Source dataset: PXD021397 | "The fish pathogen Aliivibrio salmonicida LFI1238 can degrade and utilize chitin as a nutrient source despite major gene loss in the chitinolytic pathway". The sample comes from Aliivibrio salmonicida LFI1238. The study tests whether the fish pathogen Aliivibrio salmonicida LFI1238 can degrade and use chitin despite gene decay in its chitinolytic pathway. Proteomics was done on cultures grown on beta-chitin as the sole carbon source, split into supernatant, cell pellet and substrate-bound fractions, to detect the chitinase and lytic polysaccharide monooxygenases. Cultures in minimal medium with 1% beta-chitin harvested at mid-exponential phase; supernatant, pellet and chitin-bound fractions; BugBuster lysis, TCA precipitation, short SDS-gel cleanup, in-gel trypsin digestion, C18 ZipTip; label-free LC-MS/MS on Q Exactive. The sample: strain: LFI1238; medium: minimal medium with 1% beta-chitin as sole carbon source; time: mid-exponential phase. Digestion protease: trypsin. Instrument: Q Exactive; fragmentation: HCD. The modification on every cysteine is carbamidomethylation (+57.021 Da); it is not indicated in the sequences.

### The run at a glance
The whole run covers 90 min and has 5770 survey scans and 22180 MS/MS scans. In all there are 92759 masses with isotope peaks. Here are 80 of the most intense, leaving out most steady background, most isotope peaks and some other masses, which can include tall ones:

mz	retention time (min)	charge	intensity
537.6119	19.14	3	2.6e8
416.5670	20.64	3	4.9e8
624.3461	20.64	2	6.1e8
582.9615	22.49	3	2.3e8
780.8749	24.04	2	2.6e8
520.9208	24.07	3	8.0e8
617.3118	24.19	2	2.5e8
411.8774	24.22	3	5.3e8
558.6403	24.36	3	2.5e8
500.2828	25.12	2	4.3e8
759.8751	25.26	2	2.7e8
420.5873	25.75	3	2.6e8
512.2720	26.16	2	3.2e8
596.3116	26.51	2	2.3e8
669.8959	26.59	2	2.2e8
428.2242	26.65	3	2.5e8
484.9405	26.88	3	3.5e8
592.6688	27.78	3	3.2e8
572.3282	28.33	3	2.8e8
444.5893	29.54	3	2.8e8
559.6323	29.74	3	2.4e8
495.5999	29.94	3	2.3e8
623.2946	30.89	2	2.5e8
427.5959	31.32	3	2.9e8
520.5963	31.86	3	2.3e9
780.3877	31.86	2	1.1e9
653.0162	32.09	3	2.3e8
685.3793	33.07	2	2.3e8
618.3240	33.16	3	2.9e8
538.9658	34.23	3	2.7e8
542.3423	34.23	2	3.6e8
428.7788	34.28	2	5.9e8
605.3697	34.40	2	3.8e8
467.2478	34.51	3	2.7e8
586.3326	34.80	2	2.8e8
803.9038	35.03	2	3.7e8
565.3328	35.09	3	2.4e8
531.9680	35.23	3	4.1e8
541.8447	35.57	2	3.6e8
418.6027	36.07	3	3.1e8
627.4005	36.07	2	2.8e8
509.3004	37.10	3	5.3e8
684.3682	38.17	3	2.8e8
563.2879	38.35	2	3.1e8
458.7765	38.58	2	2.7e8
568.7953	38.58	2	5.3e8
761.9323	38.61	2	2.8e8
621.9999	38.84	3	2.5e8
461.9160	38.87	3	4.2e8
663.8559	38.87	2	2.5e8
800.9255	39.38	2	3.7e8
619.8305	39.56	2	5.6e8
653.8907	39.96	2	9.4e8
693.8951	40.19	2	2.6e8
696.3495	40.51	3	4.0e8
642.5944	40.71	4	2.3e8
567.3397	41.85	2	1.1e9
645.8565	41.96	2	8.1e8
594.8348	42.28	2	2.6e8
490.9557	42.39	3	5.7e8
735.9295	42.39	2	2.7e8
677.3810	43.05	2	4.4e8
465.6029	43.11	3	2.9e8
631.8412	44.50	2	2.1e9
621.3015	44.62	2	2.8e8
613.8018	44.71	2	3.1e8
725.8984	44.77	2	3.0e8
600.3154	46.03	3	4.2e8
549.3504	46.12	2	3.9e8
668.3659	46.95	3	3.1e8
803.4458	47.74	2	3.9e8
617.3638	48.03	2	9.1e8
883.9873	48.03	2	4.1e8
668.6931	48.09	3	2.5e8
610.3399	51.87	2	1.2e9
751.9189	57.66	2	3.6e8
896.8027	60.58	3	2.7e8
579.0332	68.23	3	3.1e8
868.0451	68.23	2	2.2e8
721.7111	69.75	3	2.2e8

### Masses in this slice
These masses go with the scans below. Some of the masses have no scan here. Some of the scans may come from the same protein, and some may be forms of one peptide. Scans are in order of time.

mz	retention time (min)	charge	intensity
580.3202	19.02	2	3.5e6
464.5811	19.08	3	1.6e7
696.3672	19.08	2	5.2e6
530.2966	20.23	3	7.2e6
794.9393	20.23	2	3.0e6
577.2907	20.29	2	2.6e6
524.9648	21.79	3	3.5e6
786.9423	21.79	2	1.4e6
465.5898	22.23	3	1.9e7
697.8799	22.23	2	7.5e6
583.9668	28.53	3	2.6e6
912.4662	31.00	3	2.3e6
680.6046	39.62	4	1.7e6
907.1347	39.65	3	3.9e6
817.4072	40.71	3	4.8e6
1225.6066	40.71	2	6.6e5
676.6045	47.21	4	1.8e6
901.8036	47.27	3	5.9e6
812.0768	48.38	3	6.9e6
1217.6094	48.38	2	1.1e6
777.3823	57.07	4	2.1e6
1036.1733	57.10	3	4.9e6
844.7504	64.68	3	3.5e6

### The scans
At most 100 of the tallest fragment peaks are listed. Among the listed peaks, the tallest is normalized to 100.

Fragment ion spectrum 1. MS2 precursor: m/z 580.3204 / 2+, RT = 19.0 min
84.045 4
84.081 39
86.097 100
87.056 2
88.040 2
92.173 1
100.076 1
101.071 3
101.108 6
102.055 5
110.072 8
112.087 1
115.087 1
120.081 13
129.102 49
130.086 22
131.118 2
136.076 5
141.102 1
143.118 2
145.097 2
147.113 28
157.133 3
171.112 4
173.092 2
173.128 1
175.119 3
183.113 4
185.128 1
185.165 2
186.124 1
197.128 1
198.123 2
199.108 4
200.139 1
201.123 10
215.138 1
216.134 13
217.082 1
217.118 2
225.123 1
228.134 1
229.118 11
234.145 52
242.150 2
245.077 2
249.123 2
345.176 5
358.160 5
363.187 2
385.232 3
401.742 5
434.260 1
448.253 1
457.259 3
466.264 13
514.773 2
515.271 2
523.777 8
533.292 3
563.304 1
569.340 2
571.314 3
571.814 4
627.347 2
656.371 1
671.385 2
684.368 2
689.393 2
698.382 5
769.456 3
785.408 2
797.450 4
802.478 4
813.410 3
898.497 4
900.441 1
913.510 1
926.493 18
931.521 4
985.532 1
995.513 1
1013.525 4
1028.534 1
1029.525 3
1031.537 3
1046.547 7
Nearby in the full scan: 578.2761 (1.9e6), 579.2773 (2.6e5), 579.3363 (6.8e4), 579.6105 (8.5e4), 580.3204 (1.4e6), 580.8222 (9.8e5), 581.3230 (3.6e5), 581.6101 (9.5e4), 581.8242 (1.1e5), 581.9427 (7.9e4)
Candidates, best first:
1) IDELRGLESK	secure, 99%
Protein: Chaperone protein skp (VSAL_I2418, B6EK48)
Explained peaks:
* 86.097 = immonium L/I
* 234.145 = y2
* 129.102 = y1-H2O
* 84.081 = immonium K-NH3
* 147.113 = y1
* 130.086 = y1-NH3
* 926.493 = b8
* 466.264 = y8++
* 216.134 = y2-H2O
* 229.118 = b2
* 201.123 = a2
* 523.777 = y9++
* 1046.547 = y9
* 101.108 = immonium K
* 102.055 = immonium E
* 358.160 = b3
* 401.742 = y7++
* 345.176 = y3-H2O
* 931.521 = y8
* 898.497 = a8
* 1013.525 = b9
* 84.045 = immonium E-H2O
* 802.478 = y7
* 797.450 = b7
* 171.112 = int GL
* 571.814 = prec-H2O++ M+1
* 571.314 = prec-H2O++
* 457.259 = y8-H2O++
* 533.292 = y5
* 769.456 = a7
* 1029.525 = y9-NH3
* 217.118 = y2-NH3
* 627.347 = b5
* 245.077 = int DE
* 689.393 = y6
* 143.118 = int GL-CO
* 684.368 = b6
* 363.187 = y3
* 515.271 = y9-H2O++ M+1
* 514.773 = y9-H2O++
* 88.040 = immonium D
* 671.385 = y6-H2O
* 1028.534 = y9-H2O
* 985.532 = a9
* 112.087 = immonium R-NH3
* 913.510 = y8-H2O
* 995.513 = b9-H2O
* 656.371 = a6
* 217.082 = int ES

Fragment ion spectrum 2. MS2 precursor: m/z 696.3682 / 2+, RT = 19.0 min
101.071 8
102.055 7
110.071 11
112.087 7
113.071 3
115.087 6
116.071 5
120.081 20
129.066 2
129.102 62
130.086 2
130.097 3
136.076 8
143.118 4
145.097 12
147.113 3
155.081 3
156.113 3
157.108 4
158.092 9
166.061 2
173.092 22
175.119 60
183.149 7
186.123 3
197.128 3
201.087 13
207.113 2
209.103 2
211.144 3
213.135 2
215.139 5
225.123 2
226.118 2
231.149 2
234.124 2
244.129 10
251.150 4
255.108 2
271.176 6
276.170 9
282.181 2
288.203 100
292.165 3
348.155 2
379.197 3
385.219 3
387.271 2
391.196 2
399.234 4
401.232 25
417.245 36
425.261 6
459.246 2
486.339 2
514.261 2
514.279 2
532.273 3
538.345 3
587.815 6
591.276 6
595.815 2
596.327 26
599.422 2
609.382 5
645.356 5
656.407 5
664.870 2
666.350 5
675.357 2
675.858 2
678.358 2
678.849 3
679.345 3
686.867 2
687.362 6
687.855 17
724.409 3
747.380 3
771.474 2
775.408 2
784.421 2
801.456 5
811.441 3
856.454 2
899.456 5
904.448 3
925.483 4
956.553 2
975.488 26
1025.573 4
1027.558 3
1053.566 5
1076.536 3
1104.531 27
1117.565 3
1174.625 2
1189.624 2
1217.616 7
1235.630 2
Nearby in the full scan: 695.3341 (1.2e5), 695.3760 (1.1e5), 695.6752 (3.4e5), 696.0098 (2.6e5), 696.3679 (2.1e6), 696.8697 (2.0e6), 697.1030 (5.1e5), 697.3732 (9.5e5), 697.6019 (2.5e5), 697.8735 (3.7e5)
Candidates, best first:
1) AEFKDRIDELR	secure, 99%
Protein: Chaperone protein skp (VSAL_I2418, B6EK48)
Explained peaks:
* 288.203 = y2
* 175.119 = y1
* 417.245 = y3
* 1104.531 = b9
* 975.488 = b8
* 596.327 = y9++
* 401.232 = y6++
* 173.092 = a2
* 120.081 = immonium F
* 687.855 = prec-NH3++
* 201.087 = b2
* 244.129 = int KD
* 276.170 = int FK
* 158.092 = y1-NH3
* 102.055 = immonium E
* 112.087 = immonium R-NH3
* 1217.616 = b10
* 591.276 = b5
* 587.815 = y9-NH3++
* 687.362 = prec-H2O++
* 271.176 = y2-NH3
* 645.356 = y5
* 801.456 = y6
* 899.456 = y7-NH3
* 399.234 = y3-H2O
* 157.108 = y1-H2O
* 532.273 = y4
* 1076.536 = a9
* 1027.558 = y8-NH3
* 385.219 = int DRI
* 747.380 = b6
* 1189.624 = a10
* 514.261 = y4-H2O
* 514.279 = y8-NH3++
* 391.196 = int FKD
* 1174.625 = y9-NH3
* 348.155 = b3

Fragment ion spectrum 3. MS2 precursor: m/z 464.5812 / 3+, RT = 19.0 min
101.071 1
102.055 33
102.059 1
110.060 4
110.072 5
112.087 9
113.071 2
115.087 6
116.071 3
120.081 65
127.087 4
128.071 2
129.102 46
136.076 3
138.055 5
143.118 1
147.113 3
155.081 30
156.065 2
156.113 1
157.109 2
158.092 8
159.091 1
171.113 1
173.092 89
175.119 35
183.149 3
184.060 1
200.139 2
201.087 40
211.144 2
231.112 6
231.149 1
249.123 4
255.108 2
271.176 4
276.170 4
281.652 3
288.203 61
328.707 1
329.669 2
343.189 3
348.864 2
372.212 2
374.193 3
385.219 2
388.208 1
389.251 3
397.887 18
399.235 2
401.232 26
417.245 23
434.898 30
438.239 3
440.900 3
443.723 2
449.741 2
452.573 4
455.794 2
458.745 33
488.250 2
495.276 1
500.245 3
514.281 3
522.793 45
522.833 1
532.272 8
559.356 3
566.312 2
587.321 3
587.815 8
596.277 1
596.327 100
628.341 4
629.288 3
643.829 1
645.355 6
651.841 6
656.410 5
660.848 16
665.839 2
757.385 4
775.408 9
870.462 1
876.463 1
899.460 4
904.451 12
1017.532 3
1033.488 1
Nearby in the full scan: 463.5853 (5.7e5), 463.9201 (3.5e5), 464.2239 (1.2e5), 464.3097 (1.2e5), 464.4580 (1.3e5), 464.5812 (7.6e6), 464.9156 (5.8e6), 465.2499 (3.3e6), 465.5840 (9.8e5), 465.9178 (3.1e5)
Same neutral mass as scan 2, at another charge and at about the same time. Recurring here: scan 2's b2, y1, y2, y3, y4, y5, y6++ and y9++.
Candidates, best first:
1) AEFKDRIDELR	secure, 99%
Protein: Chaperone protein skp (VSAL_I2418, B6EK48)
Explained peaks:
* 596.327 = y9++
* 173.092 = a2
* 120.081 = immonium F
* 288.203 = y2
* 522.793 = y8++
* 201.087 = b2
* 175.119 = y1
* 102.055 = immonium E
* 458.745 = y7++
* 401.232 = y6++
* 417.245 = y3
* 397.887 = y9+++
* 660.848 = y10++
* 112.087 = immonium R-NH3
* 587.815 = y9-NH3++
* 158.092 = y1-NH3
* 532.272 = y4
* 645.355 = y5
* 651.841 = y10-H2O++
* 276.170 = int FK
* 899.460 = y7-NH3
* 271.176 = y2-NH3
* 514.281 = y8-NH3++
* 500.245 = int DRID
* 374.193 = b6++
* 440.900 = y10+++
* 587.321 = y9-H2O++
* 348.864 = y8+++
* 385.219 = int DRI
* 449.741 = y7-H2O++
* 399.235 = y3-H2O
* 157.109 = y1-H2O
* 488.250 = b8++

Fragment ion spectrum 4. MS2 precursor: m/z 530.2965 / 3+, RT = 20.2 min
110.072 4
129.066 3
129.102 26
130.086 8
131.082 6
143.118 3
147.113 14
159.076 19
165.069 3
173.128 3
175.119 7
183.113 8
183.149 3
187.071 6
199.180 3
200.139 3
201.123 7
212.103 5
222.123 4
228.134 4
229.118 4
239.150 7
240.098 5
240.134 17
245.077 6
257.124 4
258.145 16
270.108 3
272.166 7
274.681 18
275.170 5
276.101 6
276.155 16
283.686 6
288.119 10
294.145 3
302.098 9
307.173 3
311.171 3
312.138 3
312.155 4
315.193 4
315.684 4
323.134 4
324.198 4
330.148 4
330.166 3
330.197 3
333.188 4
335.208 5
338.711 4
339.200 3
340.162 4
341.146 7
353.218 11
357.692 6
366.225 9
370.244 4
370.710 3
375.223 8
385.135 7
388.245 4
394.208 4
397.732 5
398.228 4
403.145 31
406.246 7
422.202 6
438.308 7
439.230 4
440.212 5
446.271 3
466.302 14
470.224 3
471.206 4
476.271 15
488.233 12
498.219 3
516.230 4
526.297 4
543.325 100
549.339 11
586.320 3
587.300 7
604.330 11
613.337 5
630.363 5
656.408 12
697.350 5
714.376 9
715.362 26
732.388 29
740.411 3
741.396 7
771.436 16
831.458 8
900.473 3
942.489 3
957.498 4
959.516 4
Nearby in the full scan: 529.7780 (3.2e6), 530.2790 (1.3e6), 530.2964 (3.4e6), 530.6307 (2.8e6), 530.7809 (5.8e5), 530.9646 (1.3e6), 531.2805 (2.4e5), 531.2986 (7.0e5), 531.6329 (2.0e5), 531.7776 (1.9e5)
Candidates, best first:
1) QKLIM[Oxidation]QVQQTVEK	secure, 99%
Protein: Chaperone protein skp (VSAL_I2418, B6EK48)
Explained peaks:
* 732.388 = y6
* 129.102 = y1-H2O
* 715.362 = y6-NH3
* 240.134 = b2-NH3
* 258.145 = y2-H2O
* 276.155 = y2
* 476.271 = y4
* 147.113 = y1
* 466.302 = b4-NH3
* 604.330 = y5
* 353.218 = b3-NH3
* 714.376 = y6-H2O
* 831.458 = y7
* 375.223 = y3
* 130.086 = y1-NH3
* 741.396 = b6-NH3
* 587.300 = y5-NH3
* 239.150 = b2-H2O
* 357.692 = y6-H2O++
* 613.337 = b5-NH3
* 630.363 = b5
* 370.244 = b3
* 315.684 = b5++
* 312.155 = int TVE-H2O
* 959.516 = y8
* 330.166 = int TVE
* 307.173 = b5-NH3++
* 942.489 = y8-NH3
* 370.710 = b6-H2O++
* 586.320 = y5-H2O
* 740.411 = b6-H2O
Probable second peptide in the scan: TGEDIPISAR (2+, m/z 529.78): b2 159.076, y1 175.119, b3 288.119, y3 333.188, b4 403.145, y4 446.271, b5 516.230, y5 543.325, y6 656.408, y7 771.436, y8 900.473, y9 957.498

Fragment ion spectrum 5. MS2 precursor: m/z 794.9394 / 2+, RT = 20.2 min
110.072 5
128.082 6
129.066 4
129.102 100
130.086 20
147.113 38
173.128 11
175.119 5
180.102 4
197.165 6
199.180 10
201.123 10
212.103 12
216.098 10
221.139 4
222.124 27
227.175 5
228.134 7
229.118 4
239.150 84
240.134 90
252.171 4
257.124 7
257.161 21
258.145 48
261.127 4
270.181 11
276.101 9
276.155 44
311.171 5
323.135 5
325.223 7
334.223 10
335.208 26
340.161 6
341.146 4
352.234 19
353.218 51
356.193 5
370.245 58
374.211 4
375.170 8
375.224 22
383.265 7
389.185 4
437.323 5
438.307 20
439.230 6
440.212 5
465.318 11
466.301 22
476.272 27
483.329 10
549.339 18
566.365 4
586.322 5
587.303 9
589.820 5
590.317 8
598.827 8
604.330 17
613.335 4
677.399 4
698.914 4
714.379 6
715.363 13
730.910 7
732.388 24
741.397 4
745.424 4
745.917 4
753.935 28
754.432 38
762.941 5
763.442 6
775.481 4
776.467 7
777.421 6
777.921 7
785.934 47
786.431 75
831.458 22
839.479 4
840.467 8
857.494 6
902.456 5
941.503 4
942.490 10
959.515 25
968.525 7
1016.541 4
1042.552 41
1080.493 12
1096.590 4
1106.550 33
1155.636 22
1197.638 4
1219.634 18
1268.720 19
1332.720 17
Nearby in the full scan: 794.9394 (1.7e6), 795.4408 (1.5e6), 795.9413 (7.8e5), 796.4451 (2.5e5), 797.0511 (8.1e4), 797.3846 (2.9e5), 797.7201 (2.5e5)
Same neutral mass as scan 4, in a different charge state and at about the same time. Shared peaks include that scan's y1, y2, y3, y4, y5, y6, y7 and y8.
Candidates, best first:
1) QKLIM[Oxidation]QVQQTVEK	secure, 99%
Protein: Chaperone protein skp (VSAL_I2418, B6EK48)
Explained peaks:
* 129.102 = y1-H2O
* 240.134 = b2-NH3
* 239.150 = b2-H2O
* 786.431 = prec-NH3++
* 370.245 = b3
* 353.218 = b3-NH3
* 258.145 = y2-H2O
* 785.934 = prec-H2O++
* 276.155 = y2
* 1042.552 = y9-CH4SO
* 147.113 = y1
* 1106.550 = y9
* 476.272 = y4
* 959.515 = y8
* 732.388 = y6
* 1155.636 = y10-CH4SO
* 831.458 = y7
* 375.224 = y3
* 466.301 = b4-NH3
* 257.161 = b2
* 130.086 = y1-NH3
* 352.234 = b3-H2O
* 1268.720 = y11-CH4SO
* 1219.634 = y10
* 1332.720 = y11
* 604.330 = y5
* 715.363 = y6-NH3
* 465.318 = b4-H2O
* 173.128 = int TV-CO
* 942.490 = y8-NH3
* 201.123 = int TV
* 199.180 = int LI-CO
* 483.329 = b4
* 276.101 = int M[Oxidation]Q
* 587.303 = y5-NH3
* 840.467 = b7-NH3
* 375.170 = int M[Oxidation]QV
* 598.827 = b10-H2O++
* 968.525 = b8-NH3
* 257.124 = int QQ
* 730.910 = y12++
* 228.134 = int QV
* 857.494 = b7
* 763.442 = prec-CH4SO++ M+1
* 714.379 = y6-H2O
* 227.175 = int LI
* 762.941 = prec-CH4SO++
* 356.193 = int QVQ
* 586.322 = y5-H2O
* 374.211 = int LIM[Oxidation]
* 698.914 = y12-CH4SO++
* 941.503 = y8-H2O
* 613.335 = b5-NH3
* 389.185 = int IM[Oxidation]Q
* 1096.590 = b9-NH3
* 741.397 = b6-NH3
* 839.479 = b7-H2O
* 1197.638 = b10-NH3
* 261.127 = int IM[Oxidation]
* 566.365 = b5-CH4SO
* 229.118 = int VE

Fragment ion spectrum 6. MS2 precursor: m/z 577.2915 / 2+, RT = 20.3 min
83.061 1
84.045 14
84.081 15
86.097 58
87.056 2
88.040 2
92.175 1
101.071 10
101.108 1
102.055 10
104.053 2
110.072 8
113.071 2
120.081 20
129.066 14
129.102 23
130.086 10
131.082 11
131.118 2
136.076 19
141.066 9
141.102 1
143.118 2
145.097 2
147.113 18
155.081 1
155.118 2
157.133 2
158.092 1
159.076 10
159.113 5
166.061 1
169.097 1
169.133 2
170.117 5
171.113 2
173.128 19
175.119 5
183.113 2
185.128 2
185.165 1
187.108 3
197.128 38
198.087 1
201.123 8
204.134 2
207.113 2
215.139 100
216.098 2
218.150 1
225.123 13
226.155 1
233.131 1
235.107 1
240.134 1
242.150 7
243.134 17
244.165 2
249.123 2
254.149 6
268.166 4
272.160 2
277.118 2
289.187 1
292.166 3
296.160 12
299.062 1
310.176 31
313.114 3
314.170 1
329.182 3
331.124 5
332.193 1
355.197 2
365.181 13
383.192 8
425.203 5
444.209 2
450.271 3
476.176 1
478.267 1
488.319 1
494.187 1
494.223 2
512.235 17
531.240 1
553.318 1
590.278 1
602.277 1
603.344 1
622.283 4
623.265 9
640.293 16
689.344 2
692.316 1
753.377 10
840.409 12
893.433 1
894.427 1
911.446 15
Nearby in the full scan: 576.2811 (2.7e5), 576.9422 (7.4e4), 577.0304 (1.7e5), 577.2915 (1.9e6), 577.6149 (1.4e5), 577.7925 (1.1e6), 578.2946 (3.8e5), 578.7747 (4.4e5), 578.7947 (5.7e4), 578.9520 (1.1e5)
Candidates, best first:
1) EIASLQSDYK	secure, 99%
Protein: Chaperone protein skp (VSAL_I2418, B6EK48)
Explained peaks:
* 215.139 = a2
* 86.097 = immonium L/I
* 310.176 = y2
* 129.102 = y1-H2O
* 173.128 = int SL-CO
* 136.076 = immonium Y
* 147.113 = y1
* 512.235 = y4
* 243.134 = b2
* 640.293 = y5
* 84.081 = immonium K-NH3
* 911.446 = y8
* 84.045 = immonium E-H2O
* 225.123 = b2-H2O
* 840.409 = y7
* 296.160 = b3-H2O
* 131.082 = int AS-CO
* 102.055 = a1
* 753.377 = y6
* 130.086 = y1-NH3
* 101.071 = immonium Q
* 159.076 = int AS
* 141.066 = int AS-H2O
* 623.265 = y5-NH3
* 383.192 = b4-H2O
* 201.123 = int SL
* 242.150 = int LQ
* 254.149 = int IAS-H2O
* 331.124 = int QSD
* 425.203 = y3
* 622.283 = y5-H2O
* 329.182 = int SLQ
* 292.166 = y2-H2O
* 313.114 = int QSD-H2O
* 157.133 = int IA-CO
* 216.098 = int QS
* 272.160 = int IAS
* 494.223 = y4-H2O
* 183.113 = int SL-H2O
* 185.128 = int IA
* 88.040 = immonium D
* 444.209 = int LQSD
* 894.427 = y8-NH3
* 314.170 = b3
* 101.108 = immonium K
* 893.433 = y8-H2O
* 198.087 = int QS-H2O
* 494.187 = int QSDY

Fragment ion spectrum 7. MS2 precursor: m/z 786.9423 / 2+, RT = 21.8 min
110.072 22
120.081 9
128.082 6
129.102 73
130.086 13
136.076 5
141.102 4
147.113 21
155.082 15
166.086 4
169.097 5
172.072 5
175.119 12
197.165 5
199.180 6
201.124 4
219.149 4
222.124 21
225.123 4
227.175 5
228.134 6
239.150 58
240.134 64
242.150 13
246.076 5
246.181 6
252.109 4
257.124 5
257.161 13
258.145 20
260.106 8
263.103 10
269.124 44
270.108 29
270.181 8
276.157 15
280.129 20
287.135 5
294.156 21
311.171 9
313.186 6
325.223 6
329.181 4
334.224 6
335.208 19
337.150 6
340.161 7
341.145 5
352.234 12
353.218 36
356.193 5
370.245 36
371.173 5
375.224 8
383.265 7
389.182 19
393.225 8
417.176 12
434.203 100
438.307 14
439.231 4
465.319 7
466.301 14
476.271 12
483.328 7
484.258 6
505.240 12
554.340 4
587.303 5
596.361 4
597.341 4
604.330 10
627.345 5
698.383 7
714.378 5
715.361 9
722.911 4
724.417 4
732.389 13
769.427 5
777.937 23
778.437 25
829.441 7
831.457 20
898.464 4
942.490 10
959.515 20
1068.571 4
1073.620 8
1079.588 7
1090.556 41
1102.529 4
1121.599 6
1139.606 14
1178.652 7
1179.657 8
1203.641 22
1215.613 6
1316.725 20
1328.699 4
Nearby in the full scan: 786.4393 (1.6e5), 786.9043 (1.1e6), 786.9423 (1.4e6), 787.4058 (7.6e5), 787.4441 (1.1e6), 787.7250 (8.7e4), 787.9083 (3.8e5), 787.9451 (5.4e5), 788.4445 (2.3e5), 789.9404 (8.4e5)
Compared with scan 5, the neutral mass is about 15.99 Da lighter. The peaks in common include that scan's y1, y2, y3, y4, y5, y6, y7 and y8. Shifted by that mass, divided by the ion's charge: scan 5's y9 to 1090.556, y10 to 1203.641, y11 to 1316.725, y12++ to 722.911.
Candidates, best first:
1) QKLIMQVQQTVEK	secure, 99%
Protein: Chaperone protein skp (VSAL_I2418, B6EK48)
Explained peaks:
* 129.102 = y1-H2O
* 240.134 = b2-NH3
* 239.150 = b2-H2O
* 1090.556 = y9
* 353.218 = b3-NH3
* 370.245 = b3
* 778.437 = prec-H2O++ M+1
* 777.937 = prec-H2O++
* 1203.641 = y10
* 147.113 = y1
* 258.145 = y2-H2O
* 1316.725 = y11
* 959.515 = y8
* 831.457 = y7
* 276.157 = y2
* 466.301 = b4-NH3
* 732.389 = y6
* 130.086 = y1-NH3
* 257.161 = b2
* 476.271 = y4
* 352.234 = b3-H2O
* 604.330 = y5
* 942.490 = y8-NH3
* 311.171 = int QTV-H2O
* 715.361 = y6-NH3
* 375.224 = y3
* 260.106 = int MQ
* 465.319 = b4-H2O
* 483.328 = b4
* 228.134 = int QV
* 199.180 = int LI-CO
* 714.378 = y6-H2O
* 587.303 = y5-NH3
* 356.193 = int QVQ
* 227.175 = int LI
* 257.124 = int QQ
* 596.361 = b5-H2O
* 329.181 = int QTV
* 724.417 = b6-H2O
* 597.341 = b5-NH3
* 722.911 = y12++
* 201.124 = int TV

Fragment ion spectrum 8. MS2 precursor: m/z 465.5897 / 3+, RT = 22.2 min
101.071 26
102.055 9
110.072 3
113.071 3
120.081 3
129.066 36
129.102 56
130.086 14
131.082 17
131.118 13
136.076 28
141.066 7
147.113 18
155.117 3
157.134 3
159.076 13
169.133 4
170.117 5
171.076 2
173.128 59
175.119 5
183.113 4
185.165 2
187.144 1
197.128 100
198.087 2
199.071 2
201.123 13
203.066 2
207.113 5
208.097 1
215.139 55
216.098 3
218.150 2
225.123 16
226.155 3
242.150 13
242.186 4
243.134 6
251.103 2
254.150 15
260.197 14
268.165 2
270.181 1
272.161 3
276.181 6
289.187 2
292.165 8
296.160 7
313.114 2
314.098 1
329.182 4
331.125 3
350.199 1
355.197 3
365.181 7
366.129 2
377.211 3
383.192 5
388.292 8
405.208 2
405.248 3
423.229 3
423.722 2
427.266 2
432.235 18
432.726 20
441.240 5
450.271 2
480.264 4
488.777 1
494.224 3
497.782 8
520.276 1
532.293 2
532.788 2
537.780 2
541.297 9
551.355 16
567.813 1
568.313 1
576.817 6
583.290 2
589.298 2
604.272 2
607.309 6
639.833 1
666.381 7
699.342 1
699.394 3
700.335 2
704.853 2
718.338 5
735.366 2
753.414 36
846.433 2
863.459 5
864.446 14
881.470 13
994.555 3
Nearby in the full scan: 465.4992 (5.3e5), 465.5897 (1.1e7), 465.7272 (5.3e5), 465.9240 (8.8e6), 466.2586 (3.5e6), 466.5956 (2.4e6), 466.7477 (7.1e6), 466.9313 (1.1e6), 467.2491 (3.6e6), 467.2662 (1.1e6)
Relative to scan 6, this peptide measures about 241.18 Da heavier. Shared peaks include scan 6's b2 and y1. Shifted by that mass: scan 6's y2 to 551.355 (y4 here), y3 to 666.381 (y5 here), y4 to 753.414 (y6 here), y5 to 881.470 (y7 here), y6 to 994.555 (y8 here).
Candidates, best first:
1) EIASLQSDYKLK	secure, 99%
Protein: Chaperone protein skp (VSAL_I2418, B6EK48)
Explained peaks:
* 173.128 = int SL-CO
* 129.102 = y1-H2O
* 215.139 = a2
* 753.414 = y6
* 136.076 = immonium Y
* 101.071 = immonium Q
* 432.726 = y7-NH3++
* 432.235 = y7-H2O++
* 147.113 = y1
* 131.082 = int AS-CO
* 551.355 = y4
* 225.123 = b2-H2O
* 254.150 = int IAS-H2O
* 864.446 = y7-NH3
* 130.086 = y1-NH3
* 260.197 = y2
* 159.076 = int AS
* 881.470 = y7
* 201.123 = int SL
* 242.150 = int LQ
* 541.297 = y9++
* 102.055 = a1
* 292.165 = int YK
* 497.782 = y8++
* 388.292 = y3
* 666.381 = y5
* 141.066 = int AS-H2O
* 296.160 = b3-H2O
* 576.817 = y10++
* 243.134 = b2
* 276.181 = y4++
* 441.240 = y7++
* 383.192 = b4-H2O
* 863.459 = y7-H2O
* 183.113 = int SL-H2O
* 329.182 = int SLQ
* 242.186 = y2-H2O
* 331.125 = int QSD
* 494.224 = int SDYK
* 994.555 = y8
* 272.161 = int IAS
* 377.211 = y6++
* 216.098 = int QS
* 405.248 = int YKL
* 366.129 = int SDY
* 532.293 = y9-H2O++
* 203.066 = int SD
* 313.114 = int QSD-H2O
* 198.087 = int QS-H2O
* 532.788 = y9-NH3++
* 520.276 = int DYKL
* 568.313 = y10-H2O++ M+1
* 488.777 = y8-H2O++
* 567.813 = y10-H2O++

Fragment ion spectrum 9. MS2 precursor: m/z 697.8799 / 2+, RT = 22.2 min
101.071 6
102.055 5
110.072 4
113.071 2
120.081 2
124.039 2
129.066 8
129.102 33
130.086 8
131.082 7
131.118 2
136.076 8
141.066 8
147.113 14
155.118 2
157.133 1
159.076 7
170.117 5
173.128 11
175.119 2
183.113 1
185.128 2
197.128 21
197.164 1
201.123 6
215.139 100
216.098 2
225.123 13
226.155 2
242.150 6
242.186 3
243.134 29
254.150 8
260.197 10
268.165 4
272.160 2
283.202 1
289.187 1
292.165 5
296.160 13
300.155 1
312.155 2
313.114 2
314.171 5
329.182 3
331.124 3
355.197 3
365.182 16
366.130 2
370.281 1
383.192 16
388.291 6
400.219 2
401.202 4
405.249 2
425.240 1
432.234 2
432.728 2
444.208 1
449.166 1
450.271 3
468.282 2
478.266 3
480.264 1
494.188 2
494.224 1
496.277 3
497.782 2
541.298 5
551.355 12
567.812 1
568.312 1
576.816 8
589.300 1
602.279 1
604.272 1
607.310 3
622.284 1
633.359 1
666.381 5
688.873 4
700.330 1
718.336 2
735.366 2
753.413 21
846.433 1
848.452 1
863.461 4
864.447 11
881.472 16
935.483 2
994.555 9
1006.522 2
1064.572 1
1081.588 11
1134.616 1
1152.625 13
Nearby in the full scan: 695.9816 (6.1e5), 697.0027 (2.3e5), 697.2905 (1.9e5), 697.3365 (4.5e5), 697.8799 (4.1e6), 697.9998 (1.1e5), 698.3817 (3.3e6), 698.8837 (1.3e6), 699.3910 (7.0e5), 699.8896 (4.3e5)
Same neutral mass as scan 8, at another charge and at about the same time. Recurring here: that scan's y4, y5, y6, y7, y8, y8++, y9++ and y10++.
Candidates, best first:
1) EIASLQSDYKLK	secure, 99%
Protein: Chaperone protein skp (VSAL_I2418, B6EK48)
Explained peaks:
* 215.139 = a2
* 129.102 = y1-H2O
* 243.134 = b2
* 753.413 = y6
* 383.192 = b4-H2O
* 881.472 = y7
* 147.113 = y1
* 296.160 = b3-H2O
* 1152.625 = y10
* 225.123 = b2-H2O
* 551.355 = y4
* 1081.588 = y9
* 173.128 = int SL-CO
* 864.447 = y7-NH3
* 260.197 = y2
* 994.555 = y8
* 254.150 = int IAS-H2O
* 130.086 = y1-NH3
* 576.816 = y10++
* 136.076 = immonium Y
* 141.066 = int AS-H2O
* 131.082 = int AS-CO
* 159.076 = int AS
* 388.291 = y3
* 242.150 = int LQ
* 201.123 = int SL
* 101.071 = immonium Q
* 102.055 = a1
* 314.171 = b3
* 541.298 = y9++
* 292.165 = int YK
* 666.381 = y5
* 401.202 = b4
* 688.873 = prec-H2O++
* 863.461 = y7-H2O
* 331.124 = int QSD
* 242.186 = y2-H2O
* 496.277 = b5-H2O
* 329.182 = int SLQ
* 497.782 = y8++
* 432.728 = y7-NH3++
* 272.160 = int IAS
* 216.098 = int QS
* 366.130 = int SDY
* 313.114 = int QSD-H2O
* 432.234 = y7-H2O++
* 494.188 = int QSDY
* 405.249 = int YKL
* 185.128 = int IA
* 400.219 = int ASLQ
* 494.224 = int SDYK
* 183.113 = int SL-H2O
* 633.359 = y11++
* 1134.616 = y10-H2O
* 370.281 = y3-H2O
* 157.133 = int IA-CO
* 568.312 = y10-H2O++ M+1
* 444.208 = int LQSD
* 567.812 = y10-H2O++

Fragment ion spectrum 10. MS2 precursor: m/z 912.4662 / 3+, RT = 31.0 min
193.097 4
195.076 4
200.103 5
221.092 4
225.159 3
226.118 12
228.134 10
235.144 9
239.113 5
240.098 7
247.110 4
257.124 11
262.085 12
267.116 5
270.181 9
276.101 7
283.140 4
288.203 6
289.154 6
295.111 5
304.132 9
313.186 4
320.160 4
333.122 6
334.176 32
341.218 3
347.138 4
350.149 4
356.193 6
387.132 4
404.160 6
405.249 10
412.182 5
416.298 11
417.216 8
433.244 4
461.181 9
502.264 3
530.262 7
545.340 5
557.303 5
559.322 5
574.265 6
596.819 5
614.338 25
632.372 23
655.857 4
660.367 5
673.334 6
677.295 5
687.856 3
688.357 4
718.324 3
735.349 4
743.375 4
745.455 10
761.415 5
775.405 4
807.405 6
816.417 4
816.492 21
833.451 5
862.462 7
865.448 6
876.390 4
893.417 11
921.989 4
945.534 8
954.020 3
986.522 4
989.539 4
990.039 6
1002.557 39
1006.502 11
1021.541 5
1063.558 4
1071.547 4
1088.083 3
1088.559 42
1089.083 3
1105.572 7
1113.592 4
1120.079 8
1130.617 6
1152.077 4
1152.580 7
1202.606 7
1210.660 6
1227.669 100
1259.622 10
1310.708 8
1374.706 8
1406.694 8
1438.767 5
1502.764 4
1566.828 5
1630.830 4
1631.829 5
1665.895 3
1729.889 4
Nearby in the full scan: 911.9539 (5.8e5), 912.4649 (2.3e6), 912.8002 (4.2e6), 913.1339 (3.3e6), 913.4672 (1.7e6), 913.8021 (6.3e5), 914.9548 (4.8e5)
Candidates, best first:
1) IGYVNM[Oxidation]AQIVQQM[Oxidation]PQGEAISEKLR	secure, 99%
Protein: Chaperone protein skp (VSAL_I2418, B6EK48)
Explained peaks:
* 1227.669 = y11
* 1002.557 = y9
* 334.176 = b3
* 614.338 = y11++
* 632.372 = y5
* 816.492 = y7
* 226.118 = int PQ
* 262.085 = int NM[Oxidation]
* 893.417 = b8
* 1006.502 = b9
* 416.298 = y3
* 257.124 = int QQ
* 745.455 = y6
* 228.134 = int VQ
* 405.249 = a4
* 461.181 = int NM[Oxidation]AQ
* 945.534 = y8
* 1310.708 = y12-CH4SO
* 1374.706 = y12
* 1120.079 = y20-CH4SO++
* 1105.572 = b10
* 530.262 = b5-NH3
* 1152.580 = y20++ M+1
* 276.101 = int QM[Oxidation]
* 288.203 = y2
* 1130.617 = y10
* 404.160 = int QQM[Oxidation]
* 356.193 = int VQQ
* 807.405 = y14-NH3++
* 865.448 = y15++
* 333.122 = int NM[Oxidation]A
* 990.039 = y18-CH4SO++ M+1
* 412.182 = int PQGE
* 1021.541 = y18++
* 677.295 = b6-NH3
* 1438.767 = y13-CH4SO
* 557.303 = y10-NH3++
* 545.340 = y4
* 833.451 = y15-CH4SO++
* 200.103 = int AQ
* 1631.829 = y14 M+1
* 1566.828 = y14-CH4SO
* 655.857 = y12-CH4SO++
* 1113.592 = y10-NH3
* 193.097 = int GY-CO
* 921.989 = y16++
* 1502.764 = y13
* 876.390 = b8-NH3
* 221.092 = int GY
* 313.186 = int AQI
* 743.375 = y13-NH3++
* 347.138 = int M[Oxidation]AQ
* 688.357 = y12++ M+1
* 1152.077 = y20++
* 283.140 = int PQG
* 320.160 = int GYV
* 433.244 = b4
* 1630.830 = y14
* 1729.889 = y15
* 989.539 = y18-CH4SO++
* 341.218 = int QIV
* 687.856 = y12++
* 1665.895 = y15-CH4SO
Probable second peptide in the scan: IGVM[Oxidation]FGNPETTTGGNALK (2+, m/z 911.95): b3 270.181, b4 417.216, y6 559.322, y7 660.367, b7 735.349, y8 761.415, y9 862.462, y11 1088.559, y12 1202.606, y13 1259.622, y14 1406.694

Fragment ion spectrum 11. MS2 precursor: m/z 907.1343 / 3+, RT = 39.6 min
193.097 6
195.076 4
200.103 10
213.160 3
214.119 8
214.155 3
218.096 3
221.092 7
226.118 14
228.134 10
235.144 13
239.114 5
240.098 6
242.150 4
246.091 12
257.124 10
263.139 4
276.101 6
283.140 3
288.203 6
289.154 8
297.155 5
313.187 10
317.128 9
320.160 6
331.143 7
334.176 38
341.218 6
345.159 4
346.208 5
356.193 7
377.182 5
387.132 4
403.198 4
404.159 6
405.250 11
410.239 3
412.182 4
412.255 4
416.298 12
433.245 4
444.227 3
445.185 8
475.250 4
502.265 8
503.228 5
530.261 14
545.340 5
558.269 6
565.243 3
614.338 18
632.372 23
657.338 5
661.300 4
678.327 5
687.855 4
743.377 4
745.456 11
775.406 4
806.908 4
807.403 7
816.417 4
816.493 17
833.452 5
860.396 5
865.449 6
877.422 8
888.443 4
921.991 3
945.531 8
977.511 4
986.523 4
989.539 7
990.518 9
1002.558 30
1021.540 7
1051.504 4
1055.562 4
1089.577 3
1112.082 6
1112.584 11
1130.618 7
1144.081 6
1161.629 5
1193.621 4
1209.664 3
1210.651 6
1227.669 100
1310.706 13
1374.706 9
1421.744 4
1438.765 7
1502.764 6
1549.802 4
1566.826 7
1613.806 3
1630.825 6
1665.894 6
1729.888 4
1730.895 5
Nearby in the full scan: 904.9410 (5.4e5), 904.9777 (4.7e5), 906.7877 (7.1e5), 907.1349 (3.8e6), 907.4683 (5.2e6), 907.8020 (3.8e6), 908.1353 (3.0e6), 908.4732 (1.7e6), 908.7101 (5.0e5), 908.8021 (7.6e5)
Compared with scan 10, the neutral mass is about 16.00 Da lighter. Recurring here: scan 10's y12, y12++, y13, y14, y15, y15++, y16++ and y18++. Moved by the same mass, divided by the ion's charge: that scan's b8 to 877.422, b10 to 1089.577, y20++ to 1144.081.
Candidates, best first:
1) IGYVNMAQIVQQM[Oxidation]PQGEAISEKLR	secure, 99%
Protein: Chaperone protein skp (VSAL_I2418, B6EK48)
Explained peaks:
* 1227.669 = y11
* 334.176 = b3
* 1002.558 = y9
* 632.372 = y5
* 614.338 = y11++
* 816.493 = y7
* 226.118 = int PQ
* 530.261 = b5-NH3
* 235.144 = int YV-CO
* 1310.706 = y12-CH4SO
* 416.298 = y3
* 246.091 = int NM
* 405.250 = a4
* 745.456 = y6
* 1112.584 = y20-CH4SO++ M+1
* 257.124 = int QQ
* 200.103 = int AQ
* 313.187 = int AQI
* 228.134 = int VQ
* 1374.706 = y12
* 317.128 = int NMA
* 877.422 = b8
* 214.119 = int VN
* 945.531 = y8
* 445.185 = int NMAQ
* 331.143 = int MAQ
* 1438.765 = y13-CH4SO
* 1021.540 = y18++
* 1130.618 = y10
* 356.193 = int VQQ
* 1566.826 = y14-CH4SO
* 807.403 = y14-NH3++
* 989.539 = y18-CH4SO++
* 221.092 = int GY
* 1144.081 = y20++
* 1502.764 = y13
* 288.203 = y2
* 865.449 = y15++
* 1665.894 = y15-CH4SO
* 1112.082 = y20-CH4SO++
* 1210.651 = y11-NH3
* 1630.825 = y14
* 320.160 = int GYV
* 341.218 = int QIV
* 276.101 = int QM[Oxidation]
* 193.097 = int GY-CO
* 404.159 = int QQM[Oxidation]
* 1730.895 = y15 M+1
* 377.182 = int YVN
* 545.340 = y4
* 503.228 = int VQQM[Oxidation]
* 678.327 = b6
* 860.396 = b8-NH3
* 833.452 = y15-CH4SO++
* 1729.888 = y15
* 977.511 = y17-NH3++
* 412.182 = int PQGE
* 806.908 = y14-H2O++
* 743.377 = y13-NH3++
* 412.255 = int AQIV
* 345.159 = int VNM
* 687.855 = y12++
* 661.300 = b6-NH3
* 1193.621 = y21++
* 242.150 = int QI
* 263.139 = int YV
* 433.245 = b4
* 218.096 = int NM-CO
* 921.991 = y16++
* 1209.664 = y11-H2O
* 283.140 = int PQG
* 444.227 = int MAQI
* 214.155 = int QI-CO
* 1089.577 = b10
* 213.160 = int IV
* 1613.806 = y14-NH3

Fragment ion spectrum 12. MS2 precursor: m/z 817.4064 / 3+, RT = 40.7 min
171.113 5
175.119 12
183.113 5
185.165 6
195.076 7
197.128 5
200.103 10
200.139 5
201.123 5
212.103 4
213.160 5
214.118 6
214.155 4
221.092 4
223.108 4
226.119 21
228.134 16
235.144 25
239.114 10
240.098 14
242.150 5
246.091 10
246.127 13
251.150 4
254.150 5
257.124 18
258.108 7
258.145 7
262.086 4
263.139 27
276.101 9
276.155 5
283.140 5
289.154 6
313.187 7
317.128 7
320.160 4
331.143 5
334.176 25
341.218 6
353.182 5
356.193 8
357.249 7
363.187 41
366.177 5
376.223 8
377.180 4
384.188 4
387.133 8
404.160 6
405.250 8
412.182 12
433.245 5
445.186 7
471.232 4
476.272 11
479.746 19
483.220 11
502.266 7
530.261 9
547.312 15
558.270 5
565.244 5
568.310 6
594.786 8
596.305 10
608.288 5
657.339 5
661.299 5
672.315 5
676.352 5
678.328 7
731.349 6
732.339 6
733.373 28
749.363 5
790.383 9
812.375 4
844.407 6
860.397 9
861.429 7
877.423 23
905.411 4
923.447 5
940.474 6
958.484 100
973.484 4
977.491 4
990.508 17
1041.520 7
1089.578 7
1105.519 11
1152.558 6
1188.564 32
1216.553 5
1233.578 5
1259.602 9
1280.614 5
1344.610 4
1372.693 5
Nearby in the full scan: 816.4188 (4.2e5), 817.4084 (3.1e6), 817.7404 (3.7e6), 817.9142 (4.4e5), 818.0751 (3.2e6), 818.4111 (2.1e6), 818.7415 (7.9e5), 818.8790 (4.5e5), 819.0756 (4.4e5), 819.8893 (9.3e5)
Against scan 11, the neutral mass is about 269.18 Da lighter. Shared peaks include that scan's b3, b4, b6, b8 and b10. Moved by the same mass: scan 11's y4 to 276.155 (y2 here), y5 to 363.187 (y3 here), y6 to 476.272 (y4 here), y7 to 547.312 (y5 here), y8 to 676.352 (y6 here).
Candidates, best first:
1) IGYVNMAQIVQQM[Oxidation]PQGEAISEK	secure, 99%
Protein: Chaperone protein skp (VSAL_I2418, B6EK48)
Explained peaks:
* 958.484 = y9
* 363.187 = y3
* 733.373 = y7
* 263.139 = int YV
* 235.144 = int YV-CO
* 334.176 = b3
* 877.423 = b8
* 226.119 = int PQ
* 479.746 = y9++
* 257.124 = int QQ
* 990.508 = b9
* 228.134 = int VQ
* 547.312 = y5
* 240.098 = int GEA-H2O
* 412.182 = int PQGE
* 483.220 = int PQGEA
* 1105.519 = y10
* 476.272 = y4
* 246.091 = int NM
* 596.305 = int PQGEAI
* 200.103 = int AQ
* 276.101 = int QM[Oxidation]
* 530.261 = b5-NH3
* 860.397 = b8-NH3
* 405.250 = a4
* 356.193 = int VQQ
* 258.145 = y2-H2O
* 317.128 = int NMA
* 1041.520 = y10-CH4SO
* 678.328 = b6
* 445.186 = int NMAQ
* 258.108 = int GEA
* 1089.578 = b10
* 313.187 = int AQI
* 861.429 = y8
* 404.160 = int QQM[Oxidation]
* 844.407 = y8-NH3
* 732.339 = b7-NH3
* 185.165 = int IV-CO
* 940.474 = y9-H2O
* 731.349 = b7-H2O
* 341.218 = int QIV
* 214.118 = int VN
* 276.155 = y2
* 1216.553 = y11-NH3
* 183.113 = int IS-H2O
* 171.113 = b2
* 283.140 = int PQG
* 213.160 = int IV
* 331.143 = int MAQ
* 749.363 = b7
* 433.245 = b4
* 661.299 = b6-NH3
* 242.150 = int QI
* 672.315 = y12-H2O++
* 200.139 = int VQ-CO
* 676.352 = y6
* 608.288 = y11-H2O++
* 201.123 = int IS
* 1233.578 = y11
* 471.232 = y9-NH3++
* 973.484 = b9-NH3
* 377.180 = int YVN
* 221.092 = int GY
* 1344.610 = y12-NH3
* 320.160 = int GYV
* 214.155 = int QI-CO

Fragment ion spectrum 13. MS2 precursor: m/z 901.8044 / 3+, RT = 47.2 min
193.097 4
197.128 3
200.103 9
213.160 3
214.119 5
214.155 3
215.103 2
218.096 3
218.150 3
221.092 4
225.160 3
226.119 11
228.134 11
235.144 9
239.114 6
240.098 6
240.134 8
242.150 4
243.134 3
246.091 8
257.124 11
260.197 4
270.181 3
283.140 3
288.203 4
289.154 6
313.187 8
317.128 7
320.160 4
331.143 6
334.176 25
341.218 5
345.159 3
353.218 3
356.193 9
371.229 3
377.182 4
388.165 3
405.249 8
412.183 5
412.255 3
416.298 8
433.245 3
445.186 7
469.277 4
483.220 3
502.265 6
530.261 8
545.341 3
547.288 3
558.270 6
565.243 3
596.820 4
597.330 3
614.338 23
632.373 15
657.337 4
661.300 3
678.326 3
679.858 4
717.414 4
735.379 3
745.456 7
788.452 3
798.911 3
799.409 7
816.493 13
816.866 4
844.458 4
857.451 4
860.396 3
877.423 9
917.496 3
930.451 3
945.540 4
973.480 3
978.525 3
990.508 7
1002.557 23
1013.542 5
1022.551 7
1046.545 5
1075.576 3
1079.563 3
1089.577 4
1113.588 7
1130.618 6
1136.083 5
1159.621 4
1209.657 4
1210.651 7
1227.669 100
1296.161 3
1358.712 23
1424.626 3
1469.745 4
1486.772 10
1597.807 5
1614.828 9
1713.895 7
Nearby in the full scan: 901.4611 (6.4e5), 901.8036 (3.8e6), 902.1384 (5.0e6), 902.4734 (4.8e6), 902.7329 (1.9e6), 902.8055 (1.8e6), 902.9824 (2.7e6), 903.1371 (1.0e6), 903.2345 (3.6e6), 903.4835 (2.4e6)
Relative to scan 11, this peptide measures about 15.99 Da lighter. Recurring here: scan 11's y5, y6, y7, y8, y9, y10, y11 and y11++. Moved by the same mass, divided by the ion's charge: that scan's y12 to 1358.712, y12++ to 679.858, y13 to 1486.772, y14 to 1614.828, y15 to 1713.895.
Candidates, best first:
1) IGYVNMAQIVQQMPQGEAISEKLR	secure, 99%
Protein: Chaperone protein skp (VSAL_I2418, B6EK48)
Explained peaks:
* 1227.669 = y11
* 334.176 = b3
* 1002.557 = y9
* 1358.712 = y12
* 614.338 = y11++
* 632.373 = y5
* 816.493 = y7
* 257.124 = int QQ
* 226.119 = int PQ
* 228.134 = int VQ
* 1486.772 = y13
* 356.193 = int VQQ
* 877.423 = b8
* 1614.828 = y14
* 200.103 = int AQ
* 416.298 = y3
* 313.187 = int AQI
* 530.261 = b5-NH3
* 405.249 = a4
* 246.091 = int NM
* 990.508 = b9
* 799.409 = y14-NH3++
* 1113.588 = y10-NH3
* 317.128 = int NMA
* 1713.895 = y15
* 445.186 = int NMAQ
* 745.456 = y6
* 1210.651 = y11-NH3
* 1130.618 = y10
* 331.143 = int MAQ
* 341.218 = int QIV
* 1013.542 = y18++
* 214.119 = int VN
* 412.183 = int PQGE
* 1136.083 = y20++
* 1597.807 = y14-NH3
* 242.150 = int QI
* 1209.657 = y11-H2O
* 1089.577 = b10
* 945.540 = y8
* 221.092 = int GY
* 288.203 = y2
* 1469.745 = y13-NH3
* 377.182 = int YVN
* 857.451 = y15++
* 320.160 = int GYV
* 193.097 = int GY-CO
* 469.277 = int QIVQ
* 679.858 = y12++
* 860.396 = b8-NH3
* 545.341 = y4
* 433.245 = b4
* 283.140 = int PQG
* 661.300 = b6-NH3
* 353.218 = int EKL-H2O
* 678.326 = b6
* 371.229 = int EKL
* 412.255 = int AQIV
* 388.165 = int QQM
* 214.155 = int QI-CO
* 218.096 = int NM-CO
* 483.220 = int PQGEA
* 213.160 = int IV
* 798.911 = y14-H2O++
* 345.159 = int VNM
* 735.379 = y13-NH3++
* 547.288 = b5
* 973.480 = b9-NH3

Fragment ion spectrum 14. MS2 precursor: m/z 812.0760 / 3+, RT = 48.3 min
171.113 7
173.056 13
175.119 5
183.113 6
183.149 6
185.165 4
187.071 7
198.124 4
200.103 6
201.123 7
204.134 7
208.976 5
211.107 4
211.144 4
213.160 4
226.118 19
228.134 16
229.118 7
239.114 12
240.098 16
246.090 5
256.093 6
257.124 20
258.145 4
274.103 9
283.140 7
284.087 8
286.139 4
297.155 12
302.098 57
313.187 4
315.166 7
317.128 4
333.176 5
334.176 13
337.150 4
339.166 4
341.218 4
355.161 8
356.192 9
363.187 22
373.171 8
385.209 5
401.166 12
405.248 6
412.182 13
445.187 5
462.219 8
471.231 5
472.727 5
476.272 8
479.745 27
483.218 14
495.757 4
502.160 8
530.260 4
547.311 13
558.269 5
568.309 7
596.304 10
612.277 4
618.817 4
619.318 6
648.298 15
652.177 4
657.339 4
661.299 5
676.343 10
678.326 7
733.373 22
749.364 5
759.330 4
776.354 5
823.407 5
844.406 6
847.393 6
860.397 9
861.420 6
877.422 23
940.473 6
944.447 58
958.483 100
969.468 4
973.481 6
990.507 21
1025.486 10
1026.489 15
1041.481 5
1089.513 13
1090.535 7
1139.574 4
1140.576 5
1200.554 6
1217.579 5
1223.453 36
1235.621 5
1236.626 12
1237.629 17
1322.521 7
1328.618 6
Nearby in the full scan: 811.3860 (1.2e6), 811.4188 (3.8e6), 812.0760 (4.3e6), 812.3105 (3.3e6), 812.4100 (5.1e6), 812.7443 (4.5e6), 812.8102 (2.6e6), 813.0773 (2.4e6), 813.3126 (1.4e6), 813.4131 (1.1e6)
Against scan 12, this peptide measures about 15.99 Da lighter. Shared peaks include that scan's b8, b9, y3, y4, y5, y7, y9 and y9++. Shifted by that mass: that scan's y10 to 1089.513, y11 to 1217.579.
Candidates, best first:
1) IGYVNMAQIVQQMPQGEAISEK	secure, 99%
Protein: Chaperone protein skp (VSAL_I2418, B6EK48)
Explained peaks:
* 958.483 = y9
* 479.745 = y9++
* 877.422 = b8
* 733.373 = y7
* 363.187 = y3
* 990.507 = b9
* 483.218 = int PQGEA
* 1089.513 = y10
* 412.182 = int PQGE
* 547.311 = y5
* 334.176 = b3
* 596.304 = int PQGEAI
* 356.192 = int VQQ
* 860.397 = b8-NH3
* 476.272 = y4
* 283.140 = int PQG
* 678.326 = b6
* 171.113 = b2
* 973.481 = b9-NH3
* 1328.618 = y12-NH3
* 1200.554 = y11-NH3
* 844.406 = y8-NH3
* 940.473 = y9-H2O
* 1217.579 = y11
* 445.187 = int NMAQ
* 749.364 = b7
* 471.231 = y9-NH3++
* 661.299 = b6-NH3
* 530.260 = b5-NH3
* 341.218 = int QIV
* 258.145 = y2-H2O
* 313.187 = int AQI
* 317.128 = int NMA

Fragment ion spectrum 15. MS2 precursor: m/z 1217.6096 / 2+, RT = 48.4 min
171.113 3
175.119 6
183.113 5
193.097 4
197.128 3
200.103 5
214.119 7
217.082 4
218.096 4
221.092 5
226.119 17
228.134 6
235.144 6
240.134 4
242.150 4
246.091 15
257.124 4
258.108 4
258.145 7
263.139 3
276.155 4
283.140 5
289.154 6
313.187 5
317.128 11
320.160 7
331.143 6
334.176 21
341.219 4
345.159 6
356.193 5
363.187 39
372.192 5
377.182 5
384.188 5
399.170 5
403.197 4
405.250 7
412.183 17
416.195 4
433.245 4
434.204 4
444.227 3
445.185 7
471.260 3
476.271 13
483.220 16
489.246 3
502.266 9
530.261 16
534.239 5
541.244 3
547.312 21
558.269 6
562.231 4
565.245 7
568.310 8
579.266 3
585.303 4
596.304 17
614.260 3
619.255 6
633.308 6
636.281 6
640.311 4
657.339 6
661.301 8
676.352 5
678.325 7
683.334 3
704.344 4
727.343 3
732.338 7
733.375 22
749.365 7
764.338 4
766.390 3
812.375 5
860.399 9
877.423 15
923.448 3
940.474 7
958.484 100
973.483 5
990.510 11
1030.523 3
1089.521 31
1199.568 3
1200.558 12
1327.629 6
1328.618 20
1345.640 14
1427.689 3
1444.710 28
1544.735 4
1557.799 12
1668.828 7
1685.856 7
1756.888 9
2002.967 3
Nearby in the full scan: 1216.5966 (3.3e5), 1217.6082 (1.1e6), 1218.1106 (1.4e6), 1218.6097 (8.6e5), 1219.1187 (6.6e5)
Same neutral mass as scan 14, at another charge and at about the same time. Shared peaks include scan 14's b8, b9, y3, y4, y5, y7, y9 and y10.
Candidates, best first:
1) IGYVNMAQIVQQMPQGEAISEK	secure, 99%
Protein: Chaperone protein skp (VSAL_I2418, B6EK48)
Explained peaks:
* 958.484 = y9
* 363.187 = y3
* 1089.521 = y10
* 1444.710 = y13
* 733.375 = y7
* 547.312 = y5
* 334.176 = b3
* 1328.618 = y12-NH3
* 412.183 = int PQGE
* 596.304 = int PQGEAI
* 226.119 = int PQ
* 530.261 = b5-NH3
* 483.220 = int PQGEA
* 246.091 = int NM
* 877.423 = b8
* 1345.640 = y12
* 476.271 = y4
* 1557.799 = y14
* 1200.558 = y11-NH3
* 317.128 = int NMA
* 990.510 = b9
* 1756.888 = y16
* 860.399 = b8-NH3
* 661.301 = b6-NH3
* 445.185 = int NMAQ
* 940.474 = y9-H2O
* 1668.828 = y15-NH3
* 405.250 = a4
* 678.325 = b6
* 258.145 = y2-H2O
* 732.338 = b7-NH3
* 320.160 = int GYV
* 214.119 = int VN
* 749.365 = b7
* 1685.856 = y15
* 331.143 = int MAQ
* 1327.629 = y12-H2O
* 235.144 = int YV-CO
* 228.134 = int VQ
* 345.159 = int VNM
* 221.092 = int GY
* 283.140 = int PQG
* 313.187 = int AQI
* 973.483 = b9-NH3
* 377.182 = int YVN
* 200.103 = int AQ
* 676.352 = y6
* 356.193 = int VQQ
* 433.245 = b4
* 276.155 = y2
* 218.096 = int NM-CO
* 242.150 = int QI
* 193.097 = int GY-CO
* 217.082 = int SE
* 434.204 = int GYVN
* 258.108 = int GEA
* 341.219 = int QIV
* 416.195 = int VNMA
* 257.124 = int QQ
* 263.139 = int YV
* 1199.568 = y11-H2O
* 171.113 = b2
* 1427.689 = y13-NH3
* 444.227 = int MAQI

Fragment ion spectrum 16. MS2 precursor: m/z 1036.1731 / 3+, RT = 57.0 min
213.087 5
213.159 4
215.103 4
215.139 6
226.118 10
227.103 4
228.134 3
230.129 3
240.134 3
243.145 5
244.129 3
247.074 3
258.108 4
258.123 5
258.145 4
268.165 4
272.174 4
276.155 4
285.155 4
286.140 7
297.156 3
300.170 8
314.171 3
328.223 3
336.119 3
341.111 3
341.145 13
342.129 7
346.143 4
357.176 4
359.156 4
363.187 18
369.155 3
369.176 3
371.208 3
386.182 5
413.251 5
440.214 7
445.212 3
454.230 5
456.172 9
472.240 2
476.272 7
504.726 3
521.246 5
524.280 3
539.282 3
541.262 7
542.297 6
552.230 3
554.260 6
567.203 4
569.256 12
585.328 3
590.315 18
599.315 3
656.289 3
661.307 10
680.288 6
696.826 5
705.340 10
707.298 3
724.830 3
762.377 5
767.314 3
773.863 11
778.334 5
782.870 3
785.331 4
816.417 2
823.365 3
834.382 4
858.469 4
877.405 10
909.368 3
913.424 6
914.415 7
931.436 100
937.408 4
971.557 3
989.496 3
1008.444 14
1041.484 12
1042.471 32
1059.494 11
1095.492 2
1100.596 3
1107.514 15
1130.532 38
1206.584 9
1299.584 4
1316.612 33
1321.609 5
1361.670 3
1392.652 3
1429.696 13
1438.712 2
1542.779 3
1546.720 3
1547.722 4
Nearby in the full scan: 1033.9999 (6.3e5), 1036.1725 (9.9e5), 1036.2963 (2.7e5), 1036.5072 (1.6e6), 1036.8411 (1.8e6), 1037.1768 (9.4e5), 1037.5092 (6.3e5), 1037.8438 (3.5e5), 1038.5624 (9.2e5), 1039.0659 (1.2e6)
Candidates, best first:
1) VANKEGYDMVVDAATLLWAQPEDNLSEK	secure, 99%
Protein: Chaperone protein skp (VSAL_I2418, B6EK48)
Explained peaks:
* 931.436 = y8
* 1130.532 = y10
* 1316.612 = y11
* 1042.471 = y9-NH3
* 363.187 = y3
* 590.315 = y5
* 1107.514 = b10
* 1008.444 = b9
* 1429.696 = y12
* 569.256 = int PEDNL
* 1041.484 = y9-H2O
* 773.863 = b15-H2O++
* 1059.494 = y9
* 705.340 = y6
* 226.118 = int QP
* 661.307 = b12++
* 877.405 = b8
* 1206.584 = b11
* 456.172 = int PEDN
* 300.170 = int LW
* 914.415 = y8-NH3
* 342.129 = int PED
* 286.140 = int VDA
* 476.272 = y4
* 554.260 = b10++
* 542.297 = b5
* 215.139 = int TL
* 913.424 = y8-H2O
* 413.251 = b4
* 258.123 = int WA
* 696.826 = b13++
* 762.377 = b7
* 386.182 = int WAQ
* 521.246 = y9-H2O++
* 243.145 = int NK
* 1321.609 = b12
* 258.145 = y2-H2O
* 227.103 = int PE
* 359.156 = int DAAT
* 272.174 = int LW-CO
* 834.382 = y7
* 346.143 = int DMV
* 1547.722 = b15-H2O M+1
* 357.176 = int VDAA
* 258.108 = int DAA
* 215.103 = int VD
* 276.155 = y2
* 1299.584 = y11-NH3
* 285.155 = b3
* 1546.720 = b15-H2O
* 297.156 = int AQP
* 228.134 = int NL
* 336.119 = int GYD
* 504.726 = b9++
* 782.870 = b15++
* 244.129 = int AAT
* 599.315 = b6
* 1392.652 = b13
* 247.074 = int DM
* 445.212 = int DMVV
* 656.289 = int PEDNLS
* 524.280 = b5-H2O
* 371.208 = int LWA
* 314.171 = int VVD
* 328.223 = int TLL
* 230.129 = y4-NH3++
* 1542.779 = y13

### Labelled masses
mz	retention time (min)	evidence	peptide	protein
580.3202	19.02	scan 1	IDELRGLESK	Chaperone protein skp (B6EK48)
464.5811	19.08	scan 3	AEFKDRIDELR	Chaperone protein skp (B6EK48)
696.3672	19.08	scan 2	AEFKDRIDELR	Chaperone protein skp (B6EK48)
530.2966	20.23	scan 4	QKLIM[Oxidation]QVQQTVEK	Chaperone protein skp (B6EK48)
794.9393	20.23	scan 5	QKLIM[Oxidation]QVQQTVEK	Chaperone protein skp (B6EK48)
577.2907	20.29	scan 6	EIASLQSDYK	Chaperone protein skp (B6EK48)
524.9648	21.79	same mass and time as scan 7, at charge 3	QKLIMQVQQTVEK	Chaperone protein skp (B6EK48)
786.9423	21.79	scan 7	QKLIMQVQQTVEK	Chaperone protein skp (B6EK48)
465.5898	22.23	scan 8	EIASLQSDYKLK	Chaperone protein skp (B6EK48)
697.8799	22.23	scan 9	EIASLQSDYKLK	Chaperone protein skp (B6EK48)
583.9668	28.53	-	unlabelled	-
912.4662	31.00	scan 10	IGYVNM[Oxidation]AQIVQQM[Oxidation]PQGEAISEKLR	Chaperone protein skp (B6EK48)
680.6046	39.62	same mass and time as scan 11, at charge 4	IGYVNMAQIVQQM[Oxidation]PQGEAISEKLR	Chaperone protein skp (B6EK48)
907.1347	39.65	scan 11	IGYVNMAQIVQQM[Oxidation]PQGEAISEKLR	Chaperone protein skp (B6EK48)
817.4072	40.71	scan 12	IGYVNMAQIVQQM[Oxidation]PQGEAISEK	Chaperone protein skp (B6EK48)
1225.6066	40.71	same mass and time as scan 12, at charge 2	IGYVNMAQIVQQM[Oxidation]PQGEAISEK	Chaperone protein skp (B6EK48)
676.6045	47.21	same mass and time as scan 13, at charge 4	IGYVNMAQIVQQMPQGEAISEKLR	Chaperone protein skp (B6EK48)
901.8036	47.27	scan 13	IGYVNMAQIVQQMPQGEAISEKLR	Chaperone protein skp (B6EK48)
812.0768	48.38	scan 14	IGYVNMAQIVQQMPQGEAISEK	Chaperone protein skp (B6EK48)
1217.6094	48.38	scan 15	IGYVNMAQIVQQMPQGEAISEK	Chaperone protein skp (B6EK48)
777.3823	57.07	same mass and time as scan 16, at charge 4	VANKEGYDMVVDAATLLWAQPEDNLSEK	Chaperone protein skp (B6EK48)
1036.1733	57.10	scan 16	VANKEGYDMVVDAATLLWAQPEDNLSEK	Chaperone protein skp (B6EK48)
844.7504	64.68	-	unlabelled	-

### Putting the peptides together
- Scans 1, 2, 3, 4, 5, 6, 7, 8, 9, 10, 11, 12, 13, 14, 15 and 16: 8 peptides of Chaperone protein skp (VSAL_I2418, B6EK48). These scans cover residues 32-71, 97-108 and 125-165 of its 171 residues.